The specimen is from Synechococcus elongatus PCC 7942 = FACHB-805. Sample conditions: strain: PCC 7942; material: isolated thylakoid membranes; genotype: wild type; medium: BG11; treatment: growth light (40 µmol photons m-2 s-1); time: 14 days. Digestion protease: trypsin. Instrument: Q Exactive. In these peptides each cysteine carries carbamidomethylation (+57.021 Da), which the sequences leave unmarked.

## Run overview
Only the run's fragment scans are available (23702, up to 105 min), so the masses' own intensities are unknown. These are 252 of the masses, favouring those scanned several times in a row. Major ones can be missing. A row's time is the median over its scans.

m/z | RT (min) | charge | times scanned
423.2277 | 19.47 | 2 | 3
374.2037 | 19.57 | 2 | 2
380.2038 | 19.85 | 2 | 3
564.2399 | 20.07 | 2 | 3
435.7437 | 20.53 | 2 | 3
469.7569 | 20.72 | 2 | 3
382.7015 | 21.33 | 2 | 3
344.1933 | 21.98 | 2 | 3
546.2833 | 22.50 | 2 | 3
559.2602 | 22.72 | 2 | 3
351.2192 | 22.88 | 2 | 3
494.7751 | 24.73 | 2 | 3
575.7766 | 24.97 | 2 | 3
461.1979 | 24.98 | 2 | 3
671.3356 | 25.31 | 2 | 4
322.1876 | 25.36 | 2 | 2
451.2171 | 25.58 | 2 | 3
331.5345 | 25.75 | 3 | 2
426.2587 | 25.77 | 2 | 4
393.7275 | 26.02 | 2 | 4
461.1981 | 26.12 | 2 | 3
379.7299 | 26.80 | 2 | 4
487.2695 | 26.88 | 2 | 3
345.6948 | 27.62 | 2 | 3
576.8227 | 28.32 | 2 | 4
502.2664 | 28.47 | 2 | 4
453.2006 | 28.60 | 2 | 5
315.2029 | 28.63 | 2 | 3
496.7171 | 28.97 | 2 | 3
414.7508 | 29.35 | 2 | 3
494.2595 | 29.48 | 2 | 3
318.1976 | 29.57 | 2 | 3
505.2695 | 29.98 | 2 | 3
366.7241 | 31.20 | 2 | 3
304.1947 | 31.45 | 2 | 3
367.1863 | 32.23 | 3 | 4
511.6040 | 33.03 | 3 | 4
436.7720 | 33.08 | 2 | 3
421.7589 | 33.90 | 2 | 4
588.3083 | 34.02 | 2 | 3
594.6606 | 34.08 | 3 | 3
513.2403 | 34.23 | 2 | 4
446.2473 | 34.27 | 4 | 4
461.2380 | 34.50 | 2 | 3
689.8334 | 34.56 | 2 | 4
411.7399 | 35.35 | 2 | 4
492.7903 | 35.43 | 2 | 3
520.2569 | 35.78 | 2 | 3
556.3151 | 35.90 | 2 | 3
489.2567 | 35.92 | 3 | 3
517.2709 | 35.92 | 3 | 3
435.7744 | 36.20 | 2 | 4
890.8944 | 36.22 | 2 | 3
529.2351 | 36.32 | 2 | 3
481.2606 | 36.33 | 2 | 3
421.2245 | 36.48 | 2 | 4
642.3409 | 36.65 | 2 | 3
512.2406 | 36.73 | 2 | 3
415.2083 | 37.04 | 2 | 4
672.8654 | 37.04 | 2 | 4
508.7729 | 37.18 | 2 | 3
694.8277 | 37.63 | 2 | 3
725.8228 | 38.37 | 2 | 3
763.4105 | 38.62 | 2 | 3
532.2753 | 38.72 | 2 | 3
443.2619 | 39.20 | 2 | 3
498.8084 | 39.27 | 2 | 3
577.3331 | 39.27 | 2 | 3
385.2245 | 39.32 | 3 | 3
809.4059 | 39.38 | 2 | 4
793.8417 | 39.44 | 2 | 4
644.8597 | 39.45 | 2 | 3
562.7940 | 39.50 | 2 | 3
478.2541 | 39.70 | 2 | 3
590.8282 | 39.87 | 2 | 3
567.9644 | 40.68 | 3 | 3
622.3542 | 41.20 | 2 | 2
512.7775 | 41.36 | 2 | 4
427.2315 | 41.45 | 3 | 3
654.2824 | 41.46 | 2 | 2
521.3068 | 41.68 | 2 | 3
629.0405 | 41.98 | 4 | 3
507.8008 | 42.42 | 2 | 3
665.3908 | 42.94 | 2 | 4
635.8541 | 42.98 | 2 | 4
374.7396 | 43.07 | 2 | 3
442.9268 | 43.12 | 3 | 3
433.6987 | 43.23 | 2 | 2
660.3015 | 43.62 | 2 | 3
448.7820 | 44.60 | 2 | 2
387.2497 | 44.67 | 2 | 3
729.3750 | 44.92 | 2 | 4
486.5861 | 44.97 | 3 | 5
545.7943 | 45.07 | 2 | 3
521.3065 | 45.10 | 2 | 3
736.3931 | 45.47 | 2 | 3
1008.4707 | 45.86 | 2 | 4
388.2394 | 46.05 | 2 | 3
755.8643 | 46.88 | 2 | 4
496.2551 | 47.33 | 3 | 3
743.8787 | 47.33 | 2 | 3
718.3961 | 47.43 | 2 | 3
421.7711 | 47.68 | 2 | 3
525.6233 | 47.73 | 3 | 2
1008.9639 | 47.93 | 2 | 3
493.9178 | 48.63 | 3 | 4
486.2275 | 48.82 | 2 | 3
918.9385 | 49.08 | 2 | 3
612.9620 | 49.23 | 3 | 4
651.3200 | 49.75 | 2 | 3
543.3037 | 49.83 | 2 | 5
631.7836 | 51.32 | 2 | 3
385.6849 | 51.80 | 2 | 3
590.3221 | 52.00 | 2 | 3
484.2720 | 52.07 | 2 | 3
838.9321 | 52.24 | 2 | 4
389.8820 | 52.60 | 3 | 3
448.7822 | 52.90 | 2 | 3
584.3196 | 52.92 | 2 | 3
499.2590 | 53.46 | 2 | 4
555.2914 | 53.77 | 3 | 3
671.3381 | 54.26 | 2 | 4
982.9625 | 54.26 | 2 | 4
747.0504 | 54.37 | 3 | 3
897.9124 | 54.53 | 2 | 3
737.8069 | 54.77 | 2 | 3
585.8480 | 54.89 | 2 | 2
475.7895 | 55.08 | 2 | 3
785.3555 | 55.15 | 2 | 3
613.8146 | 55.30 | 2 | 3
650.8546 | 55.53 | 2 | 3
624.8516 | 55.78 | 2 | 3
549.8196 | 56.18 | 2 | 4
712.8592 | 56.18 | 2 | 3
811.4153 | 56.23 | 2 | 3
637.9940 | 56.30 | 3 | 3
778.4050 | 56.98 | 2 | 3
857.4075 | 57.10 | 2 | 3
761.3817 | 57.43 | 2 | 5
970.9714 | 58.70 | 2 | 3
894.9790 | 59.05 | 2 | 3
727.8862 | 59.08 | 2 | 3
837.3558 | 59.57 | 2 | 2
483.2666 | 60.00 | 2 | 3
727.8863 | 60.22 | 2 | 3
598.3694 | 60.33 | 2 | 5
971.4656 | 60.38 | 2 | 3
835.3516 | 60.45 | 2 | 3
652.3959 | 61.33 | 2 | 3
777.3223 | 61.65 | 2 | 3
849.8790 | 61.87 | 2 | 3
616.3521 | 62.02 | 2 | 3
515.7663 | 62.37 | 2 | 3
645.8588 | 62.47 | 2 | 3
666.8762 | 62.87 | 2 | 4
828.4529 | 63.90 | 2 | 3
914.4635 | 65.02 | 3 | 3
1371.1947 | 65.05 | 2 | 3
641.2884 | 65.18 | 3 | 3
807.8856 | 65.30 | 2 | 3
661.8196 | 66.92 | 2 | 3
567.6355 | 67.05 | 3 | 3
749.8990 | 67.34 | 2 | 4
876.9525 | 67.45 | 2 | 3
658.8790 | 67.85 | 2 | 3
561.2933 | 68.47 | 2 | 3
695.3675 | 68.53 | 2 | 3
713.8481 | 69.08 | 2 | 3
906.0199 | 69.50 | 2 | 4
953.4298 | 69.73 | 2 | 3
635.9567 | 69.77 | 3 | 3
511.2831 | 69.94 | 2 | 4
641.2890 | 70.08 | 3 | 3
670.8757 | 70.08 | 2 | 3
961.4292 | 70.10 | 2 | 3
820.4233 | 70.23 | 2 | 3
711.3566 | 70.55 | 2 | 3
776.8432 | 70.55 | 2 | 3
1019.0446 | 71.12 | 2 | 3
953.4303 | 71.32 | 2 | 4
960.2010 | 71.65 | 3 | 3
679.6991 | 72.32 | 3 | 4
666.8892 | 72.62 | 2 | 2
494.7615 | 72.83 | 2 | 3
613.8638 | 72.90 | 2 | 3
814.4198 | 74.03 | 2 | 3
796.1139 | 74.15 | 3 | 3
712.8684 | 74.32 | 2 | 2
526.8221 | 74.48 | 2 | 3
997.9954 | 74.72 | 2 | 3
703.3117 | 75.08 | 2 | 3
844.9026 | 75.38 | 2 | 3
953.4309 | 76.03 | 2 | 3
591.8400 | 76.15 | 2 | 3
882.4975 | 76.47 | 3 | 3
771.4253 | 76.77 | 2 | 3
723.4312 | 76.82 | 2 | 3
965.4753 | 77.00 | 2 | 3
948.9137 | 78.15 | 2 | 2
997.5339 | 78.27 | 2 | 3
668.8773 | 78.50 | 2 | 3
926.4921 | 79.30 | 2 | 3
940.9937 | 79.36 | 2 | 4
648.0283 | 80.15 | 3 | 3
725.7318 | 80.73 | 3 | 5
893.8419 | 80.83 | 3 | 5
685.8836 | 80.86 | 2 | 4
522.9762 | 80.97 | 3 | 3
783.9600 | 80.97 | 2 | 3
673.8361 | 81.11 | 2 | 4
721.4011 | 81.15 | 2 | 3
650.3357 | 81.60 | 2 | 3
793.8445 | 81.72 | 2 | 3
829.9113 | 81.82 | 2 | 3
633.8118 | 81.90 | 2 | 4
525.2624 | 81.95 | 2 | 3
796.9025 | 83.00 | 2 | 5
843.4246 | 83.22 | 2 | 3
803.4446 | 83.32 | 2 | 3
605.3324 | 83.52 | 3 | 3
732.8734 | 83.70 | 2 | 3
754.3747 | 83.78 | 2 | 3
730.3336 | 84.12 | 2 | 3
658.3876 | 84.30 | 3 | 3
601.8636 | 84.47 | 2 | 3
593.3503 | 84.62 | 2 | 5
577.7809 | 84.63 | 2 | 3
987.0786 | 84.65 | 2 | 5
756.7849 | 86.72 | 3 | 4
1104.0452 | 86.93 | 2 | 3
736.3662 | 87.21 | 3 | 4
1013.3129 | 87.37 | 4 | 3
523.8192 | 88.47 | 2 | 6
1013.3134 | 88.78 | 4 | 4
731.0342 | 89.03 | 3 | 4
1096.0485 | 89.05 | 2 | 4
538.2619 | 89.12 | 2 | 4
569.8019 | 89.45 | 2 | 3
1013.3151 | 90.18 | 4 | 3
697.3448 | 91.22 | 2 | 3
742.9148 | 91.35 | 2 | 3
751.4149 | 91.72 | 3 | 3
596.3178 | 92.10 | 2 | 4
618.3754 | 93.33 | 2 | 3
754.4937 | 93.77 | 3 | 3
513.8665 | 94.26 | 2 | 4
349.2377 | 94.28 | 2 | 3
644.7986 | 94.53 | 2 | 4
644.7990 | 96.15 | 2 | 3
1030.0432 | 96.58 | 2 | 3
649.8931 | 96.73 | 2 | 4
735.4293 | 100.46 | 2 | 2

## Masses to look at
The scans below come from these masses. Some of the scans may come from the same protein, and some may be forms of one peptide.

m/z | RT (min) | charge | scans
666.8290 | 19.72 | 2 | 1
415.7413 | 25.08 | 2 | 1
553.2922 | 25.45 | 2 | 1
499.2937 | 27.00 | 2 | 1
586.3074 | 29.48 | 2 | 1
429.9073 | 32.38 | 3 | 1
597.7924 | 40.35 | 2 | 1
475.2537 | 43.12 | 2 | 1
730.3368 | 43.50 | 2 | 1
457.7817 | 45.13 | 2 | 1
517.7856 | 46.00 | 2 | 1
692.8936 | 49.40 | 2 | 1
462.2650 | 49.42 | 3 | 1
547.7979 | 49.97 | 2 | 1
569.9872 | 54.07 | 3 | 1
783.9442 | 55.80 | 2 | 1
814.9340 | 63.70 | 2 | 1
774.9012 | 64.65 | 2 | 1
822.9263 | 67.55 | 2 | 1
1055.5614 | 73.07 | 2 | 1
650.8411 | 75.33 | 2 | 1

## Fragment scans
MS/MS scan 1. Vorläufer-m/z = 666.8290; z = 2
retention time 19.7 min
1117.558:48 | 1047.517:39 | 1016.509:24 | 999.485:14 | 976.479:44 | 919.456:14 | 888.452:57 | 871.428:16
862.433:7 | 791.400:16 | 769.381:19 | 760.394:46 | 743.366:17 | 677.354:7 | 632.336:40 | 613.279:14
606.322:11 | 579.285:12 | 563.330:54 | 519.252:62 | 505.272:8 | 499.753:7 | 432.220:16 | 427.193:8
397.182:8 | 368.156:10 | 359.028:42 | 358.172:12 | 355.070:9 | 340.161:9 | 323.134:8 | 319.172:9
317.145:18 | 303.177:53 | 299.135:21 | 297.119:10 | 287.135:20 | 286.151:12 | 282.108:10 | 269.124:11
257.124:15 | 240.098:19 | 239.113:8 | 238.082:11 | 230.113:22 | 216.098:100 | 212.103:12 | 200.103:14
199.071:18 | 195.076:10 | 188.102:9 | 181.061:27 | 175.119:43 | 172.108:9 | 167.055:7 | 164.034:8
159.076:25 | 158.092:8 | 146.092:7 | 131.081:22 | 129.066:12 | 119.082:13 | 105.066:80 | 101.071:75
Assignments: {"101.071": "immonium Q", "158.092": "y1-NH3+", "175.119": "y1+", "188.102": "a2+", "199.071": "b2-NH3+", "212.103": "int QT-H2O", "216.098": "b2+", "230.113": "int QT", "257.124": "int QQ", "286.151": "y2-NH3+", "299.135": "b3-H2O+", "303.177": "y2+", "317.145": "b3+", "340.161": "int QTQ-H2O", "358.172": "int QTQ", "427.193": "b4-H2O+", "432.220": "y3+", "499.753": "y8-H2O++", "519.252": "y4+", "632.336": "y5+", "743.366": "y6-NH3+", "760.394": "y6+", "871.428": "y7-NH3+", "888.452": "y7+", "999.485": "y8-NH3+", "1016.509": "y8+", "1117.558": "y9+"}
Likeliest peptide: SQTQQQLSEQR
Confidence: 99%
Not ruled out: -

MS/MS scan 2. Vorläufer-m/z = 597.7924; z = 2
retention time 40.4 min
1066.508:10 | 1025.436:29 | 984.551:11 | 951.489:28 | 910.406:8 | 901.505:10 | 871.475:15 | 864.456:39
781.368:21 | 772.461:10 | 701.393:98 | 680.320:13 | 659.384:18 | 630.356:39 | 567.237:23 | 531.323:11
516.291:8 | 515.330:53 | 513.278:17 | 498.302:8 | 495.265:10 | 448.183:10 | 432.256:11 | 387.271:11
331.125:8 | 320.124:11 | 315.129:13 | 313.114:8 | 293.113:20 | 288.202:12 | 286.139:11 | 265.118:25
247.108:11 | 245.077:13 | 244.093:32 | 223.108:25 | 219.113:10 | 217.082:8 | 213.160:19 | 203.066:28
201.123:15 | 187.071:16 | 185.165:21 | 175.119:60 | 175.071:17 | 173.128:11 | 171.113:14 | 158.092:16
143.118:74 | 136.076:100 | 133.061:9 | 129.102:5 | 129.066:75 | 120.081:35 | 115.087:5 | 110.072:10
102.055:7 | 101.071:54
Assignments: {"101.071": "a2+", "129.066": "b2+", "136.076": "immonium Y", "158.092": "y1-NH3+", "175.071": "int DS-CO", "175.119": "y1+", "185.165": "int VL-CO", "187.071": "int AD", "203.066": "int DS", "213.160": "int VL", "244.093": "b3+", "288.202": "y2+", "313.114": "b4-H2O+", "315.129": "int ADQ", "331.125": "b4+", "387.271": "y3+", "498.302": "y4-NH3+", "515.330": "y4+", "630.356": "y5+", "701.393": "y6+", "864.456": "y7+", "951.489": "y8+", "1066.508": "y9+"}
Likeliest peptide: GADSYADQVLR
Confidence: 99%
Not ruled out: -

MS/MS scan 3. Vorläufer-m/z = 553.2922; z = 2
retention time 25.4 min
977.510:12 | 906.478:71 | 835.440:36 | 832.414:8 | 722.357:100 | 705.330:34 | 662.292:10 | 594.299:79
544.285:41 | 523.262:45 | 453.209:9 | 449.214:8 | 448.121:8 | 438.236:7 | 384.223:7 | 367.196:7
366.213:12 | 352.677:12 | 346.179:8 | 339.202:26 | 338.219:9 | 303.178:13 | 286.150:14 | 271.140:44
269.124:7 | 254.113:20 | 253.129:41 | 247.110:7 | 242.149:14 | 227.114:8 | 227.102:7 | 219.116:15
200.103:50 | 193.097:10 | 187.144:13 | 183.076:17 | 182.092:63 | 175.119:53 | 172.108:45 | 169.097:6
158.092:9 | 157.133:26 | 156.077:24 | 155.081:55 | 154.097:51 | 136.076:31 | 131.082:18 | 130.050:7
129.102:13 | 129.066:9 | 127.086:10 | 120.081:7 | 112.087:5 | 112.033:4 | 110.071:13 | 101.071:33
Assignments: {"101.071": "a1+", "112.087": "immonium R-NH3", "129.066": "int AG", "136.076": "immonium Y", "158.092": "y1-NH3+", "172.108": "a2+", "175.119": "y1+", "182.092": "b2-H2O+", "183.076": "b2-NH3+", "200.103": "b2+", "242.149": "int IQ", "253.129": "b3-H2O+", "254.113": "b3-NH3+", "271.140": "b3+", "286.150": "y2-NH3+", "303.178": "y2+", "366.213": "b4-H2O+", "367.196": "b4-NH3+", "384.223": "b4+", "449.214": "y3-NH3+", "523.262": "y4+", "544.285": "parent-H2O++", "594.299": "y5+", "705.330": "y6-NH3+", "722.357": "y6+", "835.440": "y7+", "906.478": "y8+", "977.510": "y9+"}
Likeliest peptide: QAAIQAGYQR
Confidence: 99%
Not ruled out: -

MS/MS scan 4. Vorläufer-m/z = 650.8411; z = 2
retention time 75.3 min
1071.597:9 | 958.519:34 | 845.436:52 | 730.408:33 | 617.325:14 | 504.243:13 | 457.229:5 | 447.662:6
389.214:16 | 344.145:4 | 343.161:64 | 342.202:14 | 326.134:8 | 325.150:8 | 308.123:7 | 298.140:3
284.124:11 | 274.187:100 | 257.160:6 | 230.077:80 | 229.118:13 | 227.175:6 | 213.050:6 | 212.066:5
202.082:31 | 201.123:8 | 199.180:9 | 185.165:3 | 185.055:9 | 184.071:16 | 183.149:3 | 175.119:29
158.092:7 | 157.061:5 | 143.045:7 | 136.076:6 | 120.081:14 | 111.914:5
Assignments: {"158.092": "y1-NH3+", "175.119": "y1+", "199.180": "int LL-CO", "201.123": "int DL-CO", "202.082": "a2+", "212.066": "b2-H2O+", "213.050": "b2-NH3+", "227.175": "int LL", "229.118": "int DL", "230.077": "b2+", "257.160": "y2-NH3+", "274.187": "y2+", "325.150": "b3-H2O+", "326.134": "b3-NH3+", "342.202": "int DLL", "343.161": "b3+", "344.145": "int LDD", "389.214": "y3+", "457.229": "int DLLD", "504.243": "y4+", "617.325": "y5+", "730.408": "y6+", "845.436": "y7+", "958.519": "y8+", "1071.597": "y9+"}
Likeliest peptide: NDLLDLLDDVR
Confidence: 99%
Not ruled out: -

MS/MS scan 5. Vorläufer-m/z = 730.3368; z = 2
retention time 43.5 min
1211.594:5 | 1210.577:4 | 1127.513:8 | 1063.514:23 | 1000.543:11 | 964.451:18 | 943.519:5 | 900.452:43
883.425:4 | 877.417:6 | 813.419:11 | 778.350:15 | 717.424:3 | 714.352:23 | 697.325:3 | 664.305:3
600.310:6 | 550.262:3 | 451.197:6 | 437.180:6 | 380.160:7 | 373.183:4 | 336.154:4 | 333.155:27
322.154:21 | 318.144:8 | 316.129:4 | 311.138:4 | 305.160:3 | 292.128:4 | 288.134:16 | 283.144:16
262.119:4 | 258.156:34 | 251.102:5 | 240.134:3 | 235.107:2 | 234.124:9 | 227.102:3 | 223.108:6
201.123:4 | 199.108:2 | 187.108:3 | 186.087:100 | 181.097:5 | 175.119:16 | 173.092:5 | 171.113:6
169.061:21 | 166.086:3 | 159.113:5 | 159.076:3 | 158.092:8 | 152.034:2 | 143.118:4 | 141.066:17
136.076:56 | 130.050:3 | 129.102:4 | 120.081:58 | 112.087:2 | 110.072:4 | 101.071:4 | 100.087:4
Assignments: {"112.087": "immonium R-NH3", "120.081": "immonium F", "136.076": "immonium Y", "158.092": "a2+", "159.113": "int SV-CO", "169.061": "b2-NH3+", "175.119": "y1+", "186.087": "b2+", "187.108": "int SV", "223.108": "int YS-CO", "234.124": "int NF-CO", "251.102": "int YS", "258.156": "y2-CH4SO+", "262.119": "int NF", "283.144": "int FY-CO", "305.160": "a3+", "311.138": "int FY", "316.129": "b3-NH3+", "322.154": "y2+", "333.155": "b3+", "373.183": "y3-CH4SO+", "437.180": "y3+", "550.262": "y4+", "600.310": "y5-CH4SO+", "664.305": "y5+", "714.352": "y6-CH4SO+", "778.350": "y6+", "813.419": "y7-CH4SO+", "877.417": "y7+", "900.452": "y8-CH4SO+", "964.451": "y8+", "1063.514": "y9-CH4SO+", "1127.513": "y9+", "1210.577": "y10-CH4SO+"}
Likeliest peptide: ANFYSVNNLDM(+15.99)R
Confidence: 99%
Not ruled out: -

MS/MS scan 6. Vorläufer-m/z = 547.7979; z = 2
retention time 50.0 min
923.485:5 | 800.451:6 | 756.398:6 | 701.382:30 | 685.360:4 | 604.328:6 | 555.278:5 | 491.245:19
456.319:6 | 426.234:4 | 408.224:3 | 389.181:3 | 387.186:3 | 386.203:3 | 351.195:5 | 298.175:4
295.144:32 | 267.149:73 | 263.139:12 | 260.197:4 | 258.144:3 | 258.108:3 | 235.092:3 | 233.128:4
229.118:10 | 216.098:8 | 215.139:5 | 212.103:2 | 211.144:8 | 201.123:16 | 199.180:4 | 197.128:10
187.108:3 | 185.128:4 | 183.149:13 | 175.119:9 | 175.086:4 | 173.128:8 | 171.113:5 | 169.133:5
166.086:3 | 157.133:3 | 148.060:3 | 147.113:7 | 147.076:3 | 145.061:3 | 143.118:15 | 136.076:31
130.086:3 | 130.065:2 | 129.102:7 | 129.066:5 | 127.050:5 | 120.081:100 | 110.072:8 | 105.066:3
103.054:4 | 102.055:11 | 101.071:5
Assignments: {"101.071": "immonium Q", "102.055": "immonium E", "120.081": "immonium F", "129.102": "y1-H2O+", "130.086": "y1-NH3+", "147.113": "y1+", "169.133": "int VP-CO", "173.128": "int LS-CO", "183.149": "int PL-CO", "197.128": "int VP", "201.123": "int LS", "211.144": "int PL", "216.098": "int SQ", "258.108": "int QE", "258.144": "y2-H2O+", "267.149": "a2+", "295.144": "b2+", "298.175": "int PLS", "351.195": "y6++", "386.203": "y3-H2O+", "387.186": "y3-NH3+", "426.234": "int PLSQ", "491.245": "y4+", "555.278": "int PLSQE", "604.328": "y5+", "701.382": "y6+", "800.451": "y7+"}
Likeliest peptide: FFVPLSQEK
Confidence: 99%
Not ruled out: -

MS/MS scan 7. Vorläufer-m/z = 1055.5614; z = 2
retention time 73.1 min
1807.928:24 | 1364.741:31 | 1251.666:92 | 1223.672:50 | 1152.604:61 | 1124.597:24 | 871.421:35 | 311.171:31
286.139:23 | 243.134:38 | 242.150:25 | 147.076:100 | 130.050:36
Assignments: {"130.050": "y1-NH3+", "147.076": "y1+", "242.150": "int LQ", "243.134": "b2+", "286.139": "y3-NH3+", "871.421": "b8+", "1124.597": "a11+", "1152.604": "b11+", "1223.672": "a12+", "1251.666": "b12+", "1364.741": "b13+", "1807.928": "b17+"}
Likeliest peptide: LEVSGDRNPLAVLQSLDGVQ
Confidence: 90%
Not ruled out: -

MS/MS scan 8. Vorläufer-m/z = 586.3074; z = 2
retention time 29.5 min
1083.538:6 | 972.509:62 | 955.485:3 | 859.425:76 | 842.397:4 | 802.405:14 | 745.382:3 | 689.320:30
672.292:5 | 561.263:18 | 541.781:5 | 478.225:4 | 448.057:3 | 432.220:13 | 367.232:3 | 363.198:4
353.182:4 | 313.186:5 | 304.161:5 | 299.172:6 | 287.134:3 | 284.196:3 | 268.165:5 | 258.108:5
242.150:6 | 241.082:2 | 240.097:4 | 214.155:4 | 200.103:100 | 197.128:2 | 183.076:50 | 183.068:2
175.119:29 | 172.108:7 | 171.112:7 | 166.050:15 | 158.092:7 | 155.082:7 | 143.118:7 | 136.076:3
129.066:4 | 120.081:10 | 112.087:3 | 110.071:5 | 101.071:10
Assignments: {"101.071": "immonium Q", "112.087": "immonium R-NH3", "143.118": "int LG-CO", "158.092": "y1-NH3+", "171.112": "int LG", "172.108": "a2+", "175.119": "y1+", "183.076": "b2-NH3+", "200.103": "b2+", "214.155": "int QL-CO", "240.097": "int QE-H2O", "242.150": "int QL", "258.108": "int QE", "284.196": "int LGL", "287.134": "y2-NH3+", "299.172": "int QLG", "304.161": "y2+", "313.186": "b3+", "353.182": "b4-NH3+", "432.220": "y3+", "541.781": "y9-H2O++", "561.263": "y4+", "672.292": "y5-NH3+", "689.320": "y5+", "802.405": "y6+", "842.397": "y7-NH3+", "859.425": "y7+", "955.485": "y8-NH3+", "972.509": "y8+", "1083.538": "y9-NH3+"}
Likeliest peptide: AQLGLQEQER
Confidence: 99%
Not ruled out: -

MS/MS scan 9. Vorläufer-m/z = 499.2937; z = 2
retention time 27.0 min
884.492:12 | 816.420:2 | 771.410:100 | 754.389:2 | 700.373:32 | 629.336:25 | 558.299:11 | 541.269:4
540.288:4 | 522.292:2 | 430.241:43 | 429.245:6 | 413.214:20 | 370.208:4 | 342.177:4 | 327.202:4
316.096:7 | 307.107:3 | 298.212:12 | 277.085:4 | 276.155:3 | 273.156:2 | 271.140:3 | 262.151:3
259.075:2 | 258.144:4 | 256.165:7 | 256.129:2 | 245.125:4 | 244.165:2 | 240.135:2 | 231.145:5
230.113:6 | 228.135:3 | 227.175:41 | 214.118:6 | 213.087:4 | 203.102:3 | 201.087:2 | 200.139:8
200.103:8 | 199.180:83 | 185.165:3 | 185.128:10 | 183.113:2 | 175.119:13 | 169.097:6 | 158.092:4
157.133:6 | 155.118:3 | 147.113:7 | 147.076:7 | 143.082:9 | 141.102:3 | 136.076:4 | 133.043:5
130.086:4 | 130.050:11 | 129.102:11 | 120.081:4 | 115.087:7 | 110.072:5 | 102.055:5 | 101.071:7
Assignments: {"101.071": "immonium Q", "115.087": "int AA-CO", "141.102": "int PA-CO", "143.082": "int AA", "157.133": "int LA-CO", "158.092": "y1-NH3+", "169.097": "int PA", "175.119": "y1+", "185.128": "int LA", "199.180": "a2+", "200.103": "int AQ", "214.118": "int AAA", "227.175": "b2+", "245.125": "y2-NH3+", "256.129": "int PAS", "256.165": "int LAA", "262.151": "y2+", "271.140": "y5-NH3++", "298.212": "b3+", "327.202": "int LAAA", "342.177": "y7-NH3++", "413.214": "y4-NH3+", "430.241": "y4+", "540.288": "y5-H2O+", "541.269": "y5-NH3+", "558.299": "y5+", "629.336": "y6+", "700.373": "y7+", "754.389": "y8-NH3+", "771.410": "y8+", "884.492": "y9+"}
Likeliest peptide: ILAAAQPASR
Confidence: 99%
Not ruled out: -

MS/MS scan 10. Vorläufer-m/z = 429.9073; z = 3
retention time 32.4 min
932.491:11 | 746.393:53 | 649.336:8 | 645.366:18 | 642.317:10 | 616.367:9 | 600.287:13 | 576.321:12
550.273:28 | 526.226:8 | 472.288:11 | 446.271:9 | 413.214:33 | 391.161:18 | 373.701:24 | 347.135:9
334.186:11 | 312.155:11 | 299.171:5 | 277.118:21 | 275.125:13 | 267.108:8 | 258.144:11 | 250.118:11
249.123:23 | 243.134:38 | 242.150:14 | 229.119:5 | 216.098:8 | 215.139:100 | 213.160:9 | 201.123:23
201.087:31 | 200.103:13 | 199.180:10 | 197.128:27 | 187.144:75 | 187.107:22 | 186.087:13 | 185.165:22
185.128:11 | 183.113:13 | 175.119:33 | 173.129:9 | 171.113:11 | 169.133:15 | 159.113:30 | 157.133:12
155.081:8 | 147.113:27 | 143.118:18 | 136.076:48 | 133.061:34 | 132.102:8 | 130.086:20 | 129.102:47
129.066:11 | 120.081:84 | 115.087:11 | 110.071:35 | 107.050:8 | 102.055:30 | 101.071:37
Assignments: {"102.055": "immonium E", "110.071": "immonium H", "129.102": "y1-H2O+", "130.086": "y1-NH3+", "147.113": "y1+", "215.139": "a2+", "243.134": "b2+", "258.144": "y2-H2O+", "334.186": "int PVH", "373.701": "y6++", "413.214": "y3+", "550.273": "y4+", "600.287": "int PVHHE", "649.336": "y5+", "746.393": "y6+", "932.491": "y8+"}
Likeliest peptide: LEISVPVHHEK
Confidence: 98%
Not ruled out: -

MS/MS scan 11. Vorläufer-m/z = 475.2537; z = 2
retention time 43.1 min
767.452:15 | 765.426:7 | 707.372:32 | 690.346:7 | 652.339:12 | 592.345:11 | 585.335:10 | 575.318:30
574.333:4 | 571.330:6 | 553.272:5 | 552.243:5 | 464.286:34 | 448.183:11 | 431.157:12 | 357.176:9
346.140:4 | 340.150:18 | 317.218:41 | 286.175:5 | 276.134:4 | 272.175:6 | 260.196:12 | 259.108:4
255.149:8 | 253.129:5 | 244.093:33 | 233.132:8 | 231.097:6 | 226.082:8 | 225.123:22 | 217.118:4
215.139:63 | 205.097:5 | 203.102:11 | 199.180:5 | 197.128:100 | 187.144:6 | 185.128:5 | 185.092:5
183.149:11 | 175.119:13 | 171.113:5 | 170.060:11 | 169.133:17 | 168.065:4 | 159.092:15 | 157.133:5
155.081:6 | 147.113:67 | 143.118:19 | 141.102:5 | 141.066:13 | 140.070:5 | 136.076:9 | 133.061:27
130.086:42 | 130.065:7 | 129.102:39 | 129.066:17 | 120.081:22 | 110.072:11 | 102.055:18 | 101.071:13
Assignments: {"101.071": "immonium Q", "102.055": "a1+", "120.081": "immonium F", "129.102": "y1-H2O+", "130.086": "y1-NH3+", "143.118": "int GI-CO", "147.113": "y1+", "171.113": "int GI", "205.097": "int FG", "215.139": "a2+", "225.123": "b2-H2O+", "244.093": "int DQ", "260.196": "y2+", "276.134": "int QF", "317.218": "y3+", "340.150": "b3-H2O+", "357.176": "int LDQ", "448.183": "int DQFG", "464.286": "y4+", "575.318": "y5-NH3+", "592.345": "y5+", "690.346": "y6-NH3+", "707.372": "y6+"}
Likeliest peptide: ELDQFGIK
Confidence: 98%
Not ruled out: -

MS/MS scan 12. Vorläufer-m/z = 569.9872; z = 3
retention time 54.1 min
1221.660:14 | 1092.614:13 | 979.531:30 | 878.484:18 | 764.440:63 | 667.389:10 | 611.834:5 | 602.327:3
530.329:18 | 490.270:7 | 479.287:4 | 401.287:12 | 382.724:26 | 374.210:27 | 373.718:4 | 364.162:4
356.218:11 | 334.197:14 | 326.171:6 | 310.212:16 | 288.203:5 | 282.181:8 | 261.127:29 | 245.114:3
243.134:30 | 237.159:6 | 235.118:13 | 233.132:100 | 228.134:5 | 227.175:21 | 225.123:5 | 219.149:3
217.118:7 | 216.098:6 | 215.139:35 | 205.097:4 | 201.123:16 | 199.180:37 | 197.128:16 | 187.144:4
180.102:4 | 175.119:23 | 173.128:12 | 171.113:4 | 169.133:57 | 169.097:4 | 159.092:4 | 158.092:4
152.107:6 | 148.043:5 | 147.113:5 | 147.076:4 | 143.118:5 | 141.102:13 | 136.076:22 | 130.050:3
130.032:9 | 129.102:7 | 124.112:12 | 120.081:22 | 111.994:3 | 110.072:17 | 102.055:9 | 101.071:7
Assignments: {"102.055": "immonium E", "110.072": "immonium H", "158.092": "y1-NH3+", "175.119": "y1+", "187.144": "int IT-CO", "197.128": "b2-CH4SO+", "199.180": "int IL-CO", "215.139": "int IT", "216.098": "int TN", "225.123": "int IE-H2O", "227.175": "int IL", "233.132": "a2+", "235.118": "int PH", "243.134": "int IE", "261.127": "b2+", "288.203": "y2+", "310.212": "b3-CH4SO+", "334.197": "y5++", "356.218": "int LIE", "364.162": "int PHE", "373.718": "y6-H2O++", "374.210": "b3+", "382.724": "y6++", "401.287": "y3+", "490.270": "y8++", "530.329": "y4+", "602.327": "y10-H2O++", "667.389": "y5+", "764.440": "y6+", "878.484": "y7+", "979.531": "y8+", "1092.614": "y9+", "1221.660": "y10+"}
Likeliest peptide: M(+15.99)ILIEITNPHEIIR
Confidence: 99%
Not ruled out: -

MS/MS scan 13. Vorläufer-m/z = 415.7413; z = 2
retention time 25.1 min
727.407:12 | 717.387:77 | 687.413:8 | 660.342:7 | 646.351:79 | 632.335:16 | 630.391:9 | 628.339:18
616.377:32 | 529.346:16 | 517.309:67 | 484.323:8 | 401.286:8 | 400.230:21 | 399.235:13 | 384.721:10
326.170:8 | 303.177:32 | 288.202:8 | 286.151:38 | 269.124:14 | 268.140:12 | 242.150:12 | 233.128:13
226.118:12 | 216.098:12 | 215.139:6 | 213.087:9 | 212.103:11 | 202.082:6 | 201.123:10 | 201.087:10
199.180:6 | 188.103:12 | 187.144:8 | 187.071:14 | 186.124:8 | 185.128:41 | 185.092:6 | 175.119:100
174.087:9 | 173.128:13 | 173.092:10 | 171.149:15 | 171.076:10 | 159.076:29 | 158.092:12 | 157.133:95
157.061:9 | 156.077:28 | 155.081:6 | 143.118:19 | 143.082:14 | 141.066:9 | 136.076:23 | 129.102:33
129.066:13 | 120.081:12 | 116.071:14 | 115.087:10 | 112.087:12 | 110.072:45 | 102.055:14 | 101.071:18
Assignments: {"101.071": "immonium Q", "102.055": "immonium E", "112.087": "immonium R-NH3", "157.133": "a2+", "158.092": "y1-NH3+", "173.092": "int AE-CO", "175.119": "y1+", "185.128": "b2+", "187.144": "int TL-CO", "201.087": "int AE", "215.139": "int TL", "242.150": "int LQ", "286.151": "y2-NH3+", "303.177": "y2+", "399.235": "y3-NH3+", "517.309": "y4+", "628.339": "y5-H2O+", "646.351": "y5+", "717.387": "y6+"}
Likeliest peptide: LAETLQR
Confidence: 90%
Not ruled out: -

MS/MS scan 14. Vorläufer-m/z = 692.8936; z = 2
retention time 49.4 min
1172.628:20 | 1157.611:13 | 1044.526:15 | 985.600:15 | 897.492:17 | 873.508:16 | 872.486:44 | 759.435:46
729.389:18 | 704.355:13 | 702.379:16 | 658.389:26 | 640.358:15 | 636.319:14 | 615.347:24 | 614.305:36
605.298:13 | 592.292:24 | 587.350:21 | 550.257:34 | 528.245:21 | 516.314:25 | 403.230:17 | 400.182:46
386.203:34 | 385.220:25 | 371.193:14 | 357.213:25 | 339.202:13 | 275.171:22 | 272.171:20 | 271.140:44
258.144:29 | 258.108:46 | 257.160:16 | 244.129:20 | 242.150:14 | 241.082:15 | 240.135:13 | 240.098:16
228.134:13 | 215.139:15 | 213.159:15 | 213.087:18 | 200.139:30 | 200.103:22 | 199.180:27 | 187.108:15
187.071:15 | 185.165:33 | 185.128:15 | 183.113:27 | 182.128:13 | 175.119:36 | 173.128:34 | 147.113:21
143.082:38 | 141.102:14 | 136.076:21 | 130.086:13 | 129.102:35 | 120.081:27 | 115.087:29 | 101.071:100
Assignments: {"101.071": "immonium Q", "115.087": "a2+", "129.102": "y1-H2O+", "130.086": "y1-NH3+", "143.082": "b2+", "147.113": "y1+", "244.129": "int TAA", "257.160": "y2-H2O+", "258.144": "y2-NH3+", "271.140": "b3+", "275.171": "y2+", "357.213": "int LTAA", "371.193": "int QEI", "385.220": "y3-H2O+", "386.203": "y3-NH3+", "400.182": "b4+", "403.230": "y3+", "516.314": "y4+", "587.350": "y5+", "658.389": "y6+", "759.435": "y7+", "985.600": "y9+"}
Likeliest peptide: AAQEILTAALQQK
Confidence: 99%
Not ruled out: -

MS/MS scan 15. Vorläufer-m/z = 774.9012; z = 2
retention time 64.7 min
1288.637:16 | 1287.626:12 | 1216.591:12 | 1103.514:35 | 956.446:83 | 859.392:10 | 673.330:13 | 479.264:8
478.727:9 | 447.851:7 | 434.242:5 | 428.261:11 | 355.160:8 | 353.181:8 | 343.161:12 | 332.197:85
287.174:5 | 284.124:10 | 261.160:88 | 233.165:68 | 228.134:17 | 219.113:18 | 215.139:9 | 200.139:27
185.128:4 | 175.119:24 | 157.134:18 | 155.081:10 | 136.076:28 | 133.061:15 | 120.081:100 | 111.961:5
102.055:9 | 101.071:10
Assignments: {"102.055": "immonium E", "120.081": "immonium F", "136.076": "immonium Y", "155.081": "int PG", "157.134": "int AI-CO", "175.119": "y1+", "185.128": "int AI", "219.113": "int FA", "233.165": "a2+", "261.160": "b2+", "284.124": "int PGE", "332.197": "b3+", "355.160": "int PGEA", "478.727": "y8++", "479.264": "int FAIF", "673.330": "y5+", "859.392": "y7+", "956.446": "y8+", "1103.514": "y9+", "1216.591": "y10+", "1287.626": "y11+", "1288.637": "y11+ iso1"}
Likeliest peptide: IFAIFPGEATYYR selected as M+1
Confidence: 99%
Not ruled out: -

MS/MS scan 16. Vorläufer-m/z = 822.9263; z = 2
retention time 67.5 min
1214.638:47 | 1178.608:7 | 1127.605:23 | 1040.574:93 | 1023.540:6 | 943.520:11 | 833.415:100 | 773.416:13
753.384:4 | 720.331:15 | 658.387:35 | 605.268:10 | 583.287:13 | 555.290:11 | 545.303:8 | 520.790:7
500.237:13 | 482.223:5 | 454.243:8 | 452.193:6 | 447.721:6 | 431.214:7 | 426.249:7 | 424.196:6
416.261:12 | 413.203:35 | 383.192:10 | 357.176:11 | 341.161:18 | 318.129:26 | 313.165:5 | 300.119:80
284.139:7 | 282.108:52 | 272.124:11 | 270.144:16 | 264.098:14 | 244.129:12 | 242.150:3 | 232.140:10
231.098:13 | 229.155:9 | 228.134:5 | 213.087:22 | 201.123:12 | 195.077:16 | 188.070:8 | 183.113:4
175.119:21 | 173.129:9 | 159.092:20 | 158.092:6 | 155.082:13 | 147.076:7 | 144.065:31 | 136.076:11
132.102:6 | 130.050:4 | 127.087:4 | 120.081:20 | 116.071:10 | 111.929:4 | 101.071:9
Assignments: {"101.071": "immonium Q", "116.071": "a1+", "127.087": "int PG-CO", "144.065": "b1+", "155.082": "int PG", "158.092": "y1-NH3+", "173.129": "int SL-CO", "175.119": "y1+", "183.113": "int SL-H2O", "201.123": "int SL", "213.087": "b2-H2O+", "231.098": "b2+", "242.150": "int QL", "272.124": "int SSP", "300.119": "b3-H2O+", "318.129": "b3+", "383.192": "int PGLD", "413.203": "b4-H2O+", "416.261": "y3+", "431.214": "b4+", "500.237": "b5-H2O+", "520.790": "y9++", "545.303": "y4+", "658.387": "y5+", "773.416": "y6+", "943.520": "y8+", "1023.540": "y9-NH3+", "1040.574": "y9+", "1127.605": "y10+", "1214.638": "y11+"}
Likeliest peptide: (+42.01)-TSSLSSPGLDLEQLR
Confidence: 99%
Not ruled out: -

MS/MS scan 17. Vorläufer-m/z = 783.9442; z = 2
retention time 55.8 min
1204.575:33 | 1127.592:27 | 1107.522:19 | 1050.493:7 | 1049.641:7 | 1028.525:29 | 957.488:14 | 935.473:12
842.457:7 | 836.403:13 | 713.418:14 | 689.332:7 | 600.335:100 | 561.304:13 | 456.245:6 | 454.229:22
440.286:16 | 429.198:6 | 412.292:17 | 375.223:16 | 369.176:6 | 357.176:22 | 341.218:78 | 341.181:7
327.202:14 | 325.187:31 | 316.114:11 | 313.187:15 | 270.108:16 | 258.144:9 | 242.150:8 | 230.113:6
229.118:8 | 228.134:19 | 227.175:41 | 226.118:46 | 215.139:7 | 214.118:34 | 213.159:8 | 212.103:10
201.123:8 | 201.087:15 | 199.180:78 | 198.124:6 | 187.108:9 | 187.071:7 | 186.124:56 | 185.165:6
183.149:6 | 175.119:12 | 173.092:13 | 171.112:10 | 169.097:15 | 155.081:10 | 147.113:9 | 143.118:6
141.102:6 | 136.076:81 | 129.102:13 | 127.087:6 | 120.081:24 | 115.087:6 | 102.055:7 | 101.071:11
Assignments: {"101.071": "immonium Q", "102.055": "immonium E", "129.102": "y1-H2O+", "147.113": "y1+", "199.180": "a2+", "227.175": "b2+", "258.144": "y2-H2O+", "313.187": "int NVV", "316.114": "int ADE", "325.187": "int PQV", "327.202": "int INV", "341.218": "b3+", "357.176": "int QVE", "375.223": "y3+", "412.292": "a4+", "429.198": "int ADEL", "440.286": "b4+", "454.229": "int PQVE", "600.335": "y5+", "713.418": "y6+", "842.457": "y7+", "957.488": "y8+", "1028.525": "y9+", "1127.592": "y10+"}
Likeliest peptide: LINVVADELPQVEK
Confidence: 99%
Not ruled out: -

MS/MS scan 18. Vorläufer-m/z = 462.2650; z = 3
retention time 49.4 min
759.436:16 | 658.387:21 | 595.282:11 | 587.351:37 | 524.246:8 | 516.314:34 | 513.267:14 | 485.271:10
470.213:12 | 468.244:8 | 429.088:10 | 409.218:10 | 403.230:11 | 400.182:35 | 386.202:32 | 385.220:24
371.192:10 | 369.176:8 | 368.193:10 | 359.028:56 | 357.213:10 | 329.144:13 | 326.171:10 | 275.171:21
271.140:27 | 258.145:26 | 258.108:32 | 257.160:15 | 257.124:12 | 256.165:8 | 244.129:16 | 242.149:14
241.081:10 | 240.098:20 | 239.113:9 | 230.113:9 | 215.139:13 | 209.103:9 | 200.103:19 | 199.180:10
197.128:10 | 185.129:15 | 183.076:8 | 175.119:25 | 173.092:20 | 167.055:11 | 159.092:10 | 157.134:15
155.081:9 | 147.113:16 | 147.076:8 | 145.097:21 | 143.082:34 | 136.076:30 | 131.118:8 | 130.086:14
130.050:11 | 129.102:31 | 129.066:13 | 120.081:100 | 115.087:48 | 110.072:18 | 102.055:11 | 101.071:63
The same neutral mass as scan 14, at another charge and at about the same time. The peaks in common include that scan's b4+, y1+, y2+, y3+, y4+, y5+, y6+ and y7+.
Assignments: {"101.071": "immonium Q", "102.055": "immonium E", "115.087": "a2+", "129.102": "y1-H2O+", "130.086": "y1-NH3+", "143.082": "b2+", "147.113": "y1+", "244.129": "int TAA", "256.165": "int AAL", "257.160": "y2-H2O+", "258.145": "y2-NH3+", "271.140": "b3+", "275.171": "y2+", "329.144": "int AQE", "357.213": "int LTAA", "371.192": "int QEI", "385.220": "y3-H2O+", "386.202": "y3-NH3+", "400.182": "b4+", "403.230": "y3+", "485.271": "a5+", "513.267": "b5+", "516.314": "y4+", "587.351": "y5+", "658.387": "y6+", "759.436": "y7+"}
Likeliest peptide: AAQEILTAALQQK
Confidence: 99%
Not ruled out: -

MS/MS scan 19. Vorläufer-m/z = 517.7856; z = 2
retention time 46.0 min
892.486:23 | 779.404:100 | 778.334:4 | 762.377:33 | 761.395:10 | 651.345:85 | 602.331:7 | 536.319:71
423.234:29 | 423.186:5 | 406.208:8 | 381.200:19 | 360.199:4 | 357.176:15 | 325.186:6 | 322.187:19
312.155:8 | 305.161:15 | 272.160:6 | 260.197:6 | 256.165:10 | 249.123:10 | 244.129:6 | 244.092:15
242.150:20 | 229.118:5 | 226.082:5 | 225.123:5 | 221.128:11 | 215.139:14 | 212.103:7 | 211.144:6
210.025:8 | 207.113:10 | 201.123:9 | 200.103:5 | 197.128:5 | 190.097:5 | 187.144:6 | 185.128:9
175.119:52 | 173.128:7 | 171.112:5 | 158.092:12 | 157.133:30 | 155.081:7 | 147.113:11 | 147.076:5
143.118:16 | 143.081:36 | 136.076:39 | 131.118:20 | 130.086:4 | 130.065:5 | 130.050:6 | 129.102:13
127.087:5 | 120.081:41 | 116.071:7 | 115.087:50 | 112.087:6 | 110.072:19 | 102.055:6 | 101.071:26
Assignments: {"101.071": "immonium Q", "112.087": "immonium R-NH3", "115.087": "a2+", "120.081": "immonium F", "143.081": "b2+", "157.133": "int AI-CO", "158.092": "y1-NH3+", "175.119": "y1+", "185.128": "int AI", "187.144": "int LT-CO", "197.128": "int LT-H2O", "201.123": "int DL-CO", "215.139": "int LT", "221.128": "int TF-CO", "229.118": "int DL", "242.150": "int IQ", "244.092": "int QD", "249.123": "int TF", "256.165": "b3+", "305.161": "y2-NH3+", "322.187": "y2+", "357.176": "int IQD", "381.200": "y6-H2O++", "406.208": "y3-NH3+", "423.234": "y3+", "536.319": "y4+", "651.345": "y5+", "761.395": "y6-H2O+", "762.377": "y6-NH3+", "779.404": "y6+", "892.486": "y7+"}
Likeliest peptide: AAIQDLTFR
Confidence: 99%
Not ruled out: -

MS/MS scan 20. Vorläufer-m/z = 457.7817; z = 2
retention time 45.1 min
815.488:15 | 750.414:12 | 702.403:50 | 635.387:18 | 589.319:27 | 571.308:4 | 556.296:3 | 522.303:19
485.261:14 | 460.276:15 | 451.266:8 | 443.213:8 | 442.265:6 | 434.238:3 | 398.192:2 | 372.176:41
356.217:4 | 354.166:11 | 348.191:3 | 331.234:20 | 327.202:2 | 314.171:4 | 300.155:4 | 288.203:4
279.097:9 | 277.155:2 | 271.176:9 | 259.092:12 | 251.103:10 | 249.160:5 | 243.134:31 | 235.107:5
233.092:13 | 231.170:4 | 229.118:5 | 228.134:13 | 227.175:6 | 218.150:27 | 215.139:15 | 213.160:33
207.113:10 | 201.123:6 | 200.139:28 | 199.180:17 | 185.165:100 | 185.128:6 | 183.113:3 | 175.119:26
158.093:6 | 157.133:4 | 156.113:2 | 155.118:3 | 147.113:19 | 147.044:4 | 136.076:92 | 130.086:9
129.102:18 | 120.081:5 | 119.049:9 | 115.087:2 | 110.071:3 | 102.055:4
Assignments: {"102.055": "immonium E", "129.102": "y1-H2O+", "130.086": "y1-NH3+", "147.113": "y1+", "185.165": "a2+", "200.139": "y2-H2O+", "201.123": "y2-NH3+", "213.160": "b2+", "218.150": "y2+", "314.171": "int ELA", "331.234": "y3+", "354.166": "int IEE-H2O", "356.217": "int LIE", "372.176": "int IEE", "442.265": "y4-H2O+", "443.213": "int EELA", "460.276": "y4+", "485.261": "int LIEE", "571.308": "y5-H2O+", "589.319": "y5+", "702.403": "y6+", "815.488": "y7+"}
Likeliest peptide: VLIEELAK
Confidence: 99%
Not ruled out: -

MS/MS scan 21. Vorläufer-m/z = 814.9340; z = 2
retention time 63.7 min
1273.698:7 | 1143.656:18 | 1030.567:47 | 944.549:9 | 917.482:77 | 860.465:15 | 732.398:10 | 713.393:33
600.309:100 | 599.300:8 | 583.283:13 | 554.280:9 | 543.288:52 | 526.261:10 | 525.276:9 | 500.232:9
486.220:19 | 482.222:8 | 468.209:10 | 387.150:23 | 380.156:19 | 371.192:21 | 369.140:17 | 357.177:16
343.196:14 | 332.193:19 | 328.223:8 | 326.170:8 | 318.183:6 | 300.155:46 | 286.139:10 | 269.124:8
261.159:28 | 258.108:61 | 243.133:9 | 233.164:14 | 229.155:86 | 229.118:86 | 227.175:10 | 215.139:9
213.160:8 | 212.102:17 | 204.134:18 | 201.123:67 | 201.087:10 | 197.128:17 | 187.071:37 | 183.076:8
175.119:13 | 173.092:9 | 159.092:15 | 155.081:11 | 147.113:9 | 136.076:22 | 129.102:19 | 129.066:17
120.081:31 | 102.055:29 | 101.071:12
Assignments: {"101.071": "int AG-CO", "102.055": "immonium E", "120.081": "immonium F", "129.066": "int AG", "129.102": "y1-H2O+", "147.113": "y1+", "155.081": "int GP", "173.092": "int EA-CO", "183.076": "int EA-H2O", "187.071": "int GE", "201.087": "int EA", "201.123": "a2+", "204.134": "y2+", "212.102": "int PN", "215.139": "int EI-CO", "227.175": "int IL", "229.118": "b2+", "233.164": "int FL-CO", "243.133": "int EI", "258.108": "int EAG", "261.159": "int FL", "269.124": "int GPN", "300.155": "b3+", "318.183": "int LGF", "332.193": "y4+", "357.177": "b4+", "371.192": "int AGEI", "387.150": "int EAGE", "468.209": "b5-H2O+", "486.220": "b5+", "526.261": "y6-NH3+", "543.288": "y6+", "583.283": "y7-NH3+", "599.300": "b6+", "600.309": "y7+", "713.393": "y8+", "860.465": "y9+", "917.482": "y10+", "1030.567": "y11+", "1143.656": "y12+"}
Likeliest peptide: VEAGEILGFLGPNGAGK
Confidence: 99%
Not ruled out: -

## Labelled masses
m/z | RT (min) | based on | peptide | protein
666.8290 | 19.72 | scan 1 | SQTQQQLSEQR | Uncharacterized protein (Q31LN3)
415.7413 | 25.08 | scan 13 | LAETLQR | ATPase (Q31S69)
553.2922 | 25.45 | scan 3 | QAAIQAGYQR | Lipid-A-disaccharide synthase (Q31PQ7)
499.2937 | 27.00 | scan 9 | ILAAAQPASR | ATPase (Q31S69)
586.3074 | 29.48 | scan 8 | AQLGLQEQER | Lipid-A-disaccharide synthase (Q31PQ7)
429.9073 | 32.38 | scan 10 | LEISVPVHHEK | Cytochrome c oxidase subunit Va (Q31LT9)
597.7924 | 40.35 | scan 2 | GADSYADQVLR | Uncharacterized protein (Q31LN3)
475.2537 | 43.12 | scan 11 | ELDQFGIK | Cytochrome c oxidase subunit Va (Q31LT9)
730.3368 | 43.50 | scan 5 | ANFYSVNNLDM(+15.99)R | Cytochrome c oxidase subunit Va (Q31LT9)
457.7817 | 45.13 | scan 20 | VLIEELAK | Cytochrome c oxidase subunit Va (Q31LT9)
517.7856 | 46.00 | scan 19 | AAIQDLTFR | ATPase (Q31S69)
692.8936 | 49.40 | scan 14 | AAQEILTAALQQK | Lipid-A-disaccharide synthase (Q31PQ7)
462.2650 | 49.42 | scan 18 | AAQEILTAALQQK | Lipid-A-disaccharide synthase (Q31PQ7)
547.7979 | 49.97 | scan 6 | FFVPLSQEK | Lipid-A-disaccharide synthase (Q31PQ7)
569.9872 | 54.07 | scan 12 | M(+15.99)ILIEITNPHEIIR | Cytochrome c oxidase subunit Va (Q31LT9)
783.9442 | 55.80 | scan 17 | LINVVADELPQVEK | Cytochrome c oxidase subunit Va (Q31LT9)
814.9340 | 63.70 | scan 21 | VEAGEILGFLGPNGAGK | ATPase (Q31S69)
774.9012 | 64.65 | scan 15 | IFAIFPGEATYYR selected as M+1 | Lipid-A-disaccharide synthase (Q31PQ7)
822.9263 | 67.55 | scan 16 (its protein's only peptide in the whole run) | (+42.01)-TSSLSSPGLDLEQLR | GUN4-like domain-containing protein (Q31M06) (rests on one peptide)
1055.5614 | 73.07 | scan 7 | LEVSGDRNPLAVLQSLDGVQ | ATPase (Q31S69)
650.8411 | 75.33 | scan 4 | NDLLDLLDDVR | Uncharacterized protein (Q31LN3)

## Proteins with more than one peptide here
- Scans 1, 2 and 4: 3 peptides of Uncharacterized protein (Synpcc7942_2006, Q31LN3). These scans cover residues 37-47, 159-169 and 182-192 of its 228 residues.
- Scans 3, 6, 8, 14, 15 and 18: 5 peptides of Lipid-A-disaccharide synthase (Synpcc7942_0932, Q31PQ7). These scans cover residues 148-160, 188-197, 233-241, 357-366 and 380-392 of its 399 residues.
- Scans 5, 10, 11, 12, 17 and 20: 6 peptides of Cytochrome c oxidase subunit Va (Synpcc7942_1950, Q31LT9). These scans cover residues 1-14, 24-65 and 70-80 of its 83 residues.
- Scans 7, 9, 13, 19 and 21: 5 peptides of ATPase (Synpcc7942_0068, Q31S69). These scans cover residues 27-52, 58-67, 125-131 and 240-259 of its 329 residues.